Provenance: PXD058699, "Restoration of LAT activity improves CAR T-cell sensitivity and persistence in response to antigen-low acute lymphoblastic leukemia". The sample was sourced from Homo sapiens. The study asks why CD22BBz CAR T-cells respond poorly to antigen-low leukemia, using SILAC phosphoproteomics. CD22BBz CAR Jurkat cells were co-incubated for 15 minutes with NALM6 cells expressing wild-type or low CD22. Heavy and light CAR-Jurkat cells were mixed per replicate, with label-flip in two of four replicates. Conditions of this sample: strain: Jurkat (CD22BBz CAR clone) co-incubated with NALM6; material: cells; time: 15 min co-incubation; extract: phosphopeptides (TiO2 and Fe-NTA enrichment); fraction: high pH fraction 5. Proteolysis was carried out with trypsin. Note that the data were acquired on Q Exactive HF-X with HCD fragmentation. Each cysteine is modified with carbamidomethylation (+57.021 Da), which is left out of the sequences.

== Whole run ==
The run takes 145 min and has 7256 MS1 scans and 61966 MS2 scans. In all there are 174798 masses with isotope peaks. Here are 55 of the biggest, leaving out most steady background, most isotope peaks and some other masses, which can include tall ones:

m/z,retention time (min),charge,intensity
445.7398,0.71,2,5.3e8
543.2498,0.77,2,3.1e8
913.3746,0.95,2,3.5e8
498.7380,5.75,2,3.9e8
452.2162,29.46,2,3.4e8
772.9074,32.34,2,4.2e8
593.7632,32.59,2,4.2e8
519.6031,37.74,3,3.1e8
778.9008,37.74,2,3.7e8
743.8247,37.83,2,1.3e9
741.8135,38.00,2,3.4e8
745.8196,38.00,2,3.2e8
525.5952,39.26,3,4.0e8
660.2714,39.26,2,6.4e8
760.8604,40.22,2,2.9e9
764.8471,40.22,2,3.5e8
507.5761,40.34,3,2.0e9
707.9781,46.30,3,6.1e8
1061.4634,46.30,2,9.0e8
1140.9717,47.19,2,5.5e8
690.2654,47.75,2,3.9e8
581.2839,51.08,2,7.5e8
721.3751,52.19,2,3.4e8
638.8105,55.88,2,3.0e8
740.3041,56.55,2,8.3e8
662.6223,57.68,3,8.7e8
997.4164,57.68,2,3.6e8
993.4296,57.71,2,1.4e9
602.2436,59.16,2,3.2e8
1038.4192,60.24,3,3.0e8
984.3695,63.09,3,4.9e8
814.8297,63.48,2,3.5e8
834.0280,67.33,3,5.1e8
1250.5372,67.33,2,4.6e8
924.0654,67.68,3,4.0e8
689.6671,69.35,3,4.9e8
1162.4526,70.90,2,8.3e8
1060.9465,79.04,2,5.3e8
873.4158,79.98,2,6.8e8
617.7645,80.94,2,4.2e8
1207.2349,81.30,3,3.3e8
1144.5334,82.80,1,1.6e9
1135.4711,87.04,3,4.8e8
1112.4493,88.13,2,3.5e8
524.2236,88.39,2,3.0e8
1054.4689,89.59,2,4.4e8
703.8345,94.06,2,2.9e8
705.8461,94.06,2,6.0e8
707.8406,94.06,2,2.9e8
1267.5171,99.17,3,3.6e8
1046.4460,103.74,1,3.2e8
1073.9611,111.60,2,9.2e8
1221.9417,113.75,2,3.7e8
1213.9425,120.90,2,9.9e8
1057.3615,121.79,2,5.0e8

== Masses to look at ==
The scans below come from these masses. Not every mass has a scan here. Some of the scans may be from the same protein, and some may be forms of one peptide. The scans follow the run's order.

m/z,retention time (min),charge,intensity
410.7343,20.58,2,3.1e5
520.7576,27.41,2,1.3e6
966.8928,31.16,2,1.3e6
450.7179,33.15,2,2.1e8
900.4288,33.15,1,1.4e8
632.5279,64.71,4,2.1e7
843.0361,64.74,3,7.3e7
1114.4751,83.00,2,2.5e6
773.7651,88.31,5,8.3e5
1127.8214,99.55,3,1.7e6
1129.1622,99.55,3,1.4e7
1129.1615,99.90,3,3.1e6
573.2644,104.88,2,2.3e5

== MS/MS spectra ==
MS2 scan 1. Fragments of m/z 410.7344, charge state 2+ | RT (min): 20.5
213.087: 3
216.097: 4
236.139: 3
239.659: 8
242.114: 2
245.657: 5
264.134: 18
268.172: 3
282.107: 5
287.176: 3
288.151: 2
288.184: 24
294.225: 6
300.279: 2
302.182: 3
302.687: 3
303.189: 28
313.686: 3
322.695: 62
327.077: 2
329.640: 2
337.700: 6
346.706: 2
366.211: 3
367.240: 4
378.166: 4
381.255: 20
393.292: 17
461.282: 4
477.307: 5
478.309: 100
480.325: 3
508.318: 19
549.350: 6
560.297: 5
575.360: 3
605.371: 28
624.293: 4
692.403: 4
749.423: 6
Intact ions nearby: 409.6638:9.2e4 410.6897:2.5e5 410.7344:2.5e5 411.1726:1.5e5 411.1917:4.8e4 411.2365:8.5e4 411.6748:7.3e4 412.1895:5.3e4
Call: AGSPDVLR[+6.0201]
Conf.: almost certain
Protein: Zinc finger protein 740 (ZNF740, Q8NDX6)
Ion assignments: 216.10 = b3, 242.11 = int(GSP), 245.66 = y4-H2O++, 294.23 = y2, 303.19 = y5++, 337.70 = y6-H2O++, 346.71 = y6++, 366.21 = y7-H2O++, 393.29 = y3, 508.32 = y4, 605.37 = y5, 692.40 = y6, 749.42 = y7

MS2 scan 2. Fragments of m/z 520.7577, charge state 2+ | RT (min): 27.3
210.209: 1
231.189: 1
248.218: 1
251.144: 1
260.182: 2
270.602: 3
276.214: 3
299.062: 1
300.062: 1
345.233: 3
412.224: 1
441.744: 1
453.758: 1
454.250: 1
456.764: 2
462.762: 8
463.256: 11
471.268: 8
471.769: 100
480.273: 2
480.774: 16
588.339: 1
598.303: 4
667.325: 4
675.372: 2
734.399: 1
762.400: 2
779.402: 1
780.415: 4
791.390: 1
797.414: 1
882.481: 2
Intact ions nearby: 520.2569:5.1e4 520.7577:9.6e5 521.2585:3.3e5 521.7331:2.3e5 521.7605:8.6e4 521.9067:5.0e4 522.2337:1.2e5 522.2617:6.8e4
Call: R[+6.0201]LS[+79.9663]WGSSR[+6.0201]
Conf.: almost certain
Protein: 3'-5' RNA nuclease TATDN2 (TATDN2, Q93075)
Ion assignments: 248.22 = a2, 251.14 = y2-NH3, 276.21 = b2, 345.23 = b3-H3PO4, 412.22 = y4, 471.77 = prec-H3PO4++, 588.34 = b5-H3PO4, 598.30 = y5, 667.33 = y6-H3PO4, 675.37 = b6-H3PO4, 762.40 = b7-H3PO4, 780.42 = y7-H3PO4

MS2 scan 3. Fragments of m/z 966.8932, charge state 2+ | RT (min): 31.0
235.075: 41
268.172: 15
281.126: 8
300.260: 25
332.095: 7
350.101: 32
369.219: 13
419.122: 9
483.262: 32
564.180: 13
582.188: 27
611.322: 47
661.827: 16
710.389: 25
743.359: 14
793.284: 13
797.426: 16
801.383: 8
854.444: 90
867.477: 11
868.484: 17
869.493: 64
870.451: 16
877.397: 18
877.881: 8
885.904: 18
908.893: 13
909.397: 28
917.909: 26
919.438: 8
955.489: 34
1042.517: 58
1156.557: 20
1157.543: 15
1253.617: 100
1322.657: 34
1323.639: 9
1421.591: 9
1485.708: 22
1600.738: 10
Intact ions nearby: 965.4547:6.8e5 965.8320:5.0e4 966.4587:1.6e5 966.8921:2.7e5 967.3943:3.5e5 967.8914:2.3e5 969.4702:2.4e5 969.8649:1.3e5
Call: M[+15.9949]SDYS[+79.9663]PNSTGSVQNTSR[+6.0201]
Conf.: almost certain
Protein: 3'-5' RNA nuclease TATDN2 (TATDN2, Q93075)
Ion assignments: 235.08 = b2, 268.17 = y2, 332.10 = b3-H2O, 350.10 = b3, 369.22 = y3, 483.26 = y4, 582.19 = b5-H3PO4, 611.32 = y5, 661.83 = y13-H3PO4++, 710.39 = y6, 743.36 = y14-H3PO4++, 793.28 = b7-H3PO4, 797.43 = y7, 854.44 = y8, 917.91 = prec-H3PO4++, 955.49 = y9, 1042.52 = y10, 1156.56 = y11, 1253.62 = y12, 1485.71 = y14-H3PO4, 1600.74 = y15-H3PO4

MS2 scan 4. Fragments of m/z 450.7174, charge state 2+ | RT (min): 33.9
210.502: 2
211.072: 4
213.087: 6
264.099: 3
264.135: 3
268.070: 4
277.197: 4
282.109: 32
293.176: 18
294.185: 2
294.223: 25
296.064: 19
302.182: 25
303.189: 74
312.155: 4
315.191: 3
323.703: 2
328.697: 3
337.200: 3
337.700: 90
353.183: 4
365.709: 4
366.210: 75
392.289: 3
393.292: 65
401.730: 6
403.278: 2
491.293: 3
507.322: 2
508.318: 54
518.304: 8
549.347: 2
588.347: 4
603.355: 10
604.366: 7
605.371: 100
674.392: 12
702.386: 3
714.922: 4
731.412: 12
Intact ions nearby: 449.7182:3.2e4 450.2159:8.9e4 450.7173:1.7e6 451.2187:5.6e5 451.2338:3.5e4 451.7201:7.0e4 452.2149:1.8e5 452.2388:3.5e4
Relative to scan 1, this peptide measures about 79.97 Da heavier. Recurring here: that scan's y2, y3, y4, y5 and y5++. Shifted by that mass: scan 1's b3 to 296.06.
Call: AGS[+79.9663]PDVLR[+6.0201]
Conf.: almost certain
Protein: Zinc finger protein 740 (ZNF740, Q8NDX6)
Ion assignments: 213.09 = int(PD), 268.07 = a3, 277.20 = y2-NH3, 294.19 = y5-H2O++, 294.22 = y2, 296.06 = b3, 303.19 = y5++, 312.16 = int(PDV), 337.70 = y6-H3PO4++, 366.21 = y7-H3PO4++, 393.29 = y3, 401.73 = prec-H3PO4++, 491.29 = y4-NH3, 508.32 = y4, 588.35 = y5-NH3, 605.37 = y5, 674.39 = y6-H3PO4, 731.41 = y7-H3PO4

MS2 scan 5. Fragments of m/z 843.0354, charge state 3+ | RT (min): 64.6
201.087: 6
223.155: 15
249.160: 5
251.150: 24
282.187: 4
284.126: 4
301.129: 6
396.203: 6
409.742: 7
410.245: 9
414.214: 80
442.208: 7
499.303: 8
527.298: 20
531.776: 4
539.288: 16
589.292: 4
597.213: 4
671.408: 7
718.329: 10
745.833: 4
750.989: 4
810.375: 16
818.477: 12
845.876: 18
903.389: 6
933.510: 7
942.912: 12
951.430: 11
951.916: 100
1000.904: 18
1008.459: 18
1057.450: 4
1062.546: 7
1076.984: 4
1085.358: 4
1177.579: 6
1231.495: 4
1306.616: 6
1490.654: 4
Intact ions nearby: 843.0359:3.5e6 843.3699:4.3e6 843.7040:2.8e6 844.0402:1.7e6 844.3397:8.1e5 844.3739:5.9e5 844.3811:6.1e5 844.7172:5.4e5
Call: IYHLPDAES[+79.9663]DEDEDFK[+4.0251]EQTR[+6.0201]
Conf.: almost certain
Protein: Septin-2 (SEPTIN2, Q15019)
Ion assignments: 201.09 = int(AE), 223.16 = int(HL-CO), 249.16 = a2, 251.15 = int(HL), 282.19 = y2, 284.13 = int(PDA), 301.13 = int(YH), 396.20 = b3-H2O, 409.74 = y6++, 410.25 = y3, 414.21 = b3, 499.30 = a4, 527.30 = b4, 531.78 = y8++, 539.29 = y4, 589.29 = y9++, 671.41 = y5, 745.83 = y12-H3PO4++, 750.99 = y18+++, 810.38 = prec-H3PO4+++, 818.48 = y6, 845.88 = y14-H3PO4++, 903.39 = y15-H3PO4++, 933.51 = y7, 951.92 = y16-H3PO4++, 1000.90 = y16++, 1057.45 = y17++, 1062.55 = y8, 1076.98 = y18-H3PO4++, 1177.58 = y9, 1306.62 = y10, 1490.65 = y12-H3PO4

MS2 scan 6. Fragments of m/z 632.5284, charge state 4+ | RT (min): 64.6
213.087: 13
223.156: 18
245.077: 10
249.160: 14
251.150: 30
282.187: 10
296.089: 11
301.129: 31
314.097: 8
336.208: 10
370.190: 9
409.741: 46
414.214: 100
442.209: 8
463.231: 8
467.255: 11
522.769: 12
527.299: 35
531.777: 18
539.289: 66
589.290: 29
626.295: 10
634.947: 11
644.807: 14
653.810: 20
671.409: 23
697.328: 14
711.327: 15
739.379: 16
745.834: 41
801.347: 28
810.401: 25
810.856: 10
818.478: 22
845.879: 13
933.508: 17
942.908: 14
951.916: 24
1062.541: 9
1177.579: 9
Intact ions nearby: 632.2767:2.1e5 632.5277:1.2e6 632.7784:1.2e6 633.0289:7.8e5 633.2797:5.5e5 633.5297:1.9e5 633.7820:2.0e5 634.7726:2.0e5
Same neutral mass as scan 5, at another charge and at about the same time. Recurring here: that scan's y5, y6, y6++, y7, y8, y8++, y9 and y9++.
Call: IYHLPDAES[+79.9663]DEDEDFK[+4.0251]EQTR[+6.0201]
Conf.: almost certain
Protein: Septin-2 (SEPTIN2, Q15019)
Ion assignments: 213.09 = int(PD), 223.16 = int(HL-CO), 245.08 = int(DE), 249.16 = a2, 251.15 = int(HL), 282.19 = y2, 301.13 = int(YH), 336.21 = y5++, 370.19 = b6++, 409.74 = y6++, 414.21 = b3, 463.23 = int(HLPD), 467.26 = y7++, 522.77 = y8-H2O++, 527.30 = b4, 531.78 = y8++, 539.29 = y4, 589.29 = y9++, 644.81 = y10-H2O++, 653.81 = y10++, 671.41 = y5, 711.33 = y11++, 739.38 = b6, 745.83 = y12-H3PO4++, 818.48 = y6, 845.88 = y14-H3PO4++, 933.51 = y7, 951.92 = y16-H3PO4++, 1062.54 = y8, 1177.58 = y9

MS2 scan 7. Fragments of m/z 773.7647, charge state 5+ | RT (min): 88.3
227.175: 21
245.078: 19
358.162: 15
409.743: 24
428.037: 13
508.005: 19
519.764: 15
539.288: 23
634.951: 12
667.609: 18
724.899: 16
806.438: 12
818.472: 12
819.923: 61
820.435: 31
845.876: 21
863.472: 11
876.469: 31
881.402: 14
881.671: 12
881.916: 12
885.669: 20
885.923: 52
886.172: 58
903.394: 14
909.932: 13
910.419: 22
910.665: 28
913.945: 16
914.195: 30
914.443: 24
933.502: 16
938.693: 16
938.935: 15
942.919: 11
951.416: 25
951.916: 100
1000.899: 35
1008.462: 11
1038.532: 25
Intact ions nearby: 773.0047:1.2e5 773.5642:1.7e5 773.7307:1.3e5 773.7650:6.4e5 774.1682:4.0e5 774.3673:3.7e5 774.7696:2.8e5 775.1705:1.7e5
Relative to scan 6, this peptide measures about 1337.70 Da heavier. Shared peaks include that scan's y4, y6, y6++ and y7.
Call: ILDEIEEHNIK[+4.0251]IYHLPDAES[+79.9663]DEDEDFK[+4.0251]EQTR[+6.0201]
Conf.: highly likely
Protein: Septin-2 (SEPTIN2, Q15019)
Ion assignments: 227.18 = b2, 358.16 = int(LDE), 409.74 = y6++, 539.29 = y4, 667.61 = y16+++, 818.47 = y6, 845.88 = y14-H3PO4++, 876.47 = b14++, 903.39 = y15-H3PO4++, 933.50 = y7, 951.92 = y16-H3PO4++, 1000.90 = y16++, 1008.46 = y24+++

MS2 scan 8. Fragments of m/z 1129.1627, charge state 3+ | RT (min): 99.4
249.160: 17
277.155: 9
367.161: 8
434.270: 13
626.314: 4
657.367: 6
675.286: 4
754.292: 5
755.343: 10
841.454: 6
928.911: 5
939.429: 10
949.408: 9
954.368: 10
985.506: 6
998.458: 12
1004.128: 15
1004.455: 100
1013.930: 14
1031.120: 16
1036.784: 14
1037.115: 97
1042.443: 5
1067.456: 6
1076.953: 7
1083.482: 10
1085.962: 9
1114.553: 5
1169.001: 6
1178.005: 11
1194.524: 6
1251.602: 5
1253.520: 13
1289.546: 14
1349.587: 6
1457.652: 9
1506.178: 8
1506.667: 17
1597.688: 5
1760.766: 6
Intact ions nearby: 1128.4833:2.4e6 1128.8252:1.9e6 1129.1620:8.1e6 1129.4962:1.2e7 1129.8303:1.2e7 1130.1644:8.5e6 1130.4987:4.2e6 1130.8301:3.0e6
Call: LYPPGDEEEAELADSSGLYHEGSPSPGS[+79.9663]PWK[+4.0251]
Conf.: highly likely
Protein: NFATC2-interacting protein (NFATC2IP, Q8NCF5)
Ion assignments: 249.16 = a2, 277.16 = b2, 367.16 = int(PPGD), 434.27 = y3, 657.37 = y6-H3PO4, 755.34 = y6, 841.45 = y8-H3PO4, 928.91 = y17++, 939.43 = y8, 985.51 = y10-H3PO4, 1037.12 = y29+++, 1083.48 = y10, 1114.55 = y11-H3PO4, 1194.52 = y11-H2O, 1251.60 = y12-H3PO4, 1349.59 = y12, 1457.65 = y28-H3PO4++, 1506.18 = y29-H3PO4++, 1506.67 = y29-H3PO4++ M+1, 1760.77 = b17

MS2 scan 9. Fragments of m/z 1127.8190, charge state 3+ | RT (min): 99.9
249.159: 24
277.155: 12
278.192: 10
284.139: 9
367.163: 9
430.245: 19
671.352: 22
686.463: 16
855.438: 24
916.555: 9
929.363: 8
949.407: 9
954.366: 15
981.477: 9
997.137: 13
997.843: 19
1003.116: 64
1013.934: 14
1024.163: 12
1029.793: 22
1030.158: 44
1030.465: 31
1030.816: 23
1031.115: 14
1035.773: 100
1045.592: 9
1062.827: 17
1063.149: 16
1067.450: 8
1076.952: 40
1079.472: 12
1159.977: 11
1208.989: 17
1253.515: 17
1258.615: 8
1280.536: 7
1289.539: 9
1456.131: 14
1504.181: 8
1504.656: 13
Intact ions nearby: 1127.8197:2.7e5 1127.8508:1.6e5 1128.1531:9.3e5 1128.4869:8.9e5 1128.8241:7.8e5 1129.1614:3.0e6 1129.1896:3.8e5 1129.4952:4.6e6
Compared with scan 8, this peptide measures about 4.03 Da lighter. The peaks in common include scan 8's b2. Shifted by that mass, divided by the ion's charge: that scan's y3 to 430.25, y29+++ to 1035.77.
Call: LYPPGDEEEAELADSSGLYHEGS[+79.9663]PSPGSPWK
Conf.: about even
Protein: NFATC2-interacting protein (NFATC2IP, Q8NCF5), if the peptide is right
Ion assignments: 249.16 = a2, 277.16 = b2, 367.16 = int(PPGD), 430.25 = y3, 671.35 = y6, 855.44 = y8, 981.48 = y10-H3PO4, 1035.77 = y29+++, 1504.18 = y29-H3PO4++

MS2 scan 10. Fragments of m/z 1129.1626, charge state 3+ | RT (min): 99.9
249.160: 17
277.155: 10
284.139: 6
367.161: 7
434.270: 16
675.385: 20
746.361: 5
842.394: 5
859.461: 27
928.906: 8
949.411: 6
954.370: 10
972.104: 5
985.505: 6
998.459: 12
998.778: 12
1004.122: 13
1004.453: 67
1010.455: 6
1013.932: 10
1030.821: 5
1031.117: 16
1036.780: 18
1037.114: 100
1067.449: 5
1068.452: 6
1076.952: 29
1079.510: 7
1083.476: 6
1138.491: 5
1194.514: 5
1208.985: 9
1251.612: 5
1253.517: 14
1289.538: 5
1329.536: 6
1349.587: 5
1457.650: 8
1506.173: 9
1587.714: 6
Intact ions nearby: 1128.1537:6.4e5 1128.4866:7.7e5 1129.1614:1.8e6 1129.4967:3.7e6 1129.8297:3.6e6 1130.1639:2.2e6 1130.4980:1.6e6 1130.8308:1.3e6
The same precursor as scan 8 and at about the same time. A modification may sit on another residue here, which would move the fragments between the two sites. The peaks in common include scan 8's b2, y3, y10, y12, y17++ and y29+++.
Call: LYPPGDEEEAELADSSGLYHEGS[+79.9663]PSPGSPWK[+4.0251]
Conf.: highly likely
Protein: NFATC2-interacting protein (NFATC2IP, Q8NCF5)
Ion assignments: 249.16 = a2, 277.16 = b2, 367.16 = int(PPGD), 434.27 = y3, 675.39 = y6, 859.46 = y8, 928.91 = y17++, 985.51 = y10-H3PO4, 1037.11 = y29+++, 1083.48 = y10, 1194.51 = y11-H2O, 1251.61 = y12-H3PO4, 1349.59 = y12, 1457.65 = y28-H3PO4++, 1506.17 = y29-H3PO4++, 1587.71 = y30-H3PO4++

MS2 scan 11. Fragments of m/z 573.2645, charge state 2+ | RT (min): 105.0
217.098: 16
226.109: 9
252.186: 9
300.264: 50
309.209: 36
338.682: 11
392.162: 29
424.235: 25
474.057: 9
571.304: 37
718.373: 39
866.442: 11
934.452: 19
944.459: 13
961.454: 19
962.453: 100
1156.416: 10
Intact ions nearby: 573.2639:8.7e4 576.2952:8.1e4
Call: LS[+79.9663]FFFDGTK[+4.0251]
Conf.: almost certain
Protein: NFATC2-interacting protein (NFATC2IP, Q8NCF5)
Ion assignments: 252.19 = y2, 309.21 = y3, 424.24 = y4, 571.30 = y5, 718.37 = y6

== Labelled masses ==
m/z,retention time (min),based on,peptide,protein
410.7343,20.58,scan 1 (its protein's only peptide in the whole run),AGSPDVLR[+6.0201],ZNF740 (rests on one peptide)
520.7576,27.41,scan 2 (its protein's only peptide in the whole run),R[+6.0201]LS[+79.9663]WGSSR[+6.0201],TATDN2 (rests on one peptide)
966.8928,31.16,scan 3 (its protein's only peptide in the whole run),M[+15.9949]SDYS[+79.9663]PNSTGSVQNTSR[+6.0201],TATDN2 (rests on one peptide)
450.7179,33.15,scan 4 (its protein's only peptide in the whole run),AGS[+79.9663]PDVLR[+6.0201],ZNF740 (rests on one peptide)
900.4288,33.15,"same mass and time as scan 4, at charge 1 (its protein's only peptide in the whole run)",AGS[+79.9663]PDVLR[+6.0201],ZNF740 (rests on one peptide)
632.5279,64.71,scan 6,IYHLPDAES[+79.9663]DEDEDFK[+4.0251]EQTR[+6.0201],SEPTIN2
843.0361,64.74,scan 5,IYHLPDAES[+79.9663]DEDEDFK[+4.0251]EQTR[+6.0201],SEPTIN2
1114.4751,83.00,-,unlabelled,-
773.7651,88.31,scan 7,ILDEIEEHNIK[+4.0251]IYHLPDAES[+79.9663]DEDEDFK[+4.0251]EQTR[+6.0201],SEPTIN2
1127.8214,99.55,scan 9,LYPPGDEEEAELADSSGLYHEGS[+79.9663]PSPGSPWK (uncertain),"NFATC2IP, if the peptide is right"
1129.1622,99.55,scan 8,LYPPGDEEEAELADSSGLYHEGSPSPGS[+79.9663]PWK[+4.0251],NFATC2IP
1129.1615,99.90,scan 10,LYPPGDEEEAELADSSGLYHEGS[+79.9663]PSPGSPWK[+4.0251],NFATC2IP
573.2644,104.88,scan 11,LS[+79.9663]FFFDGTK[+4.0251],NFATC2IP

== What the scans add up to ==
- Scans 2 and 3: 2 peptides of 3'-5' RNA nuclease TATDN2 (TATDN2, Q93075). These scans cover residues 68-75 and 416-432 of its 761 residues.
- Scans 5, 6 and 7: 2 peptides of Septin-2 (SEPTIN2, Q15019). These scans cover residues 199-229 of its 361 residues.
- Scans 8, 10 and 11: 2 peptides of NFATC2-interacting protein (NFATC2IP, Q8NCF5). These scans cover residues 146-176 and 389-397 of its 419 residues. Scan 9 may belong here too.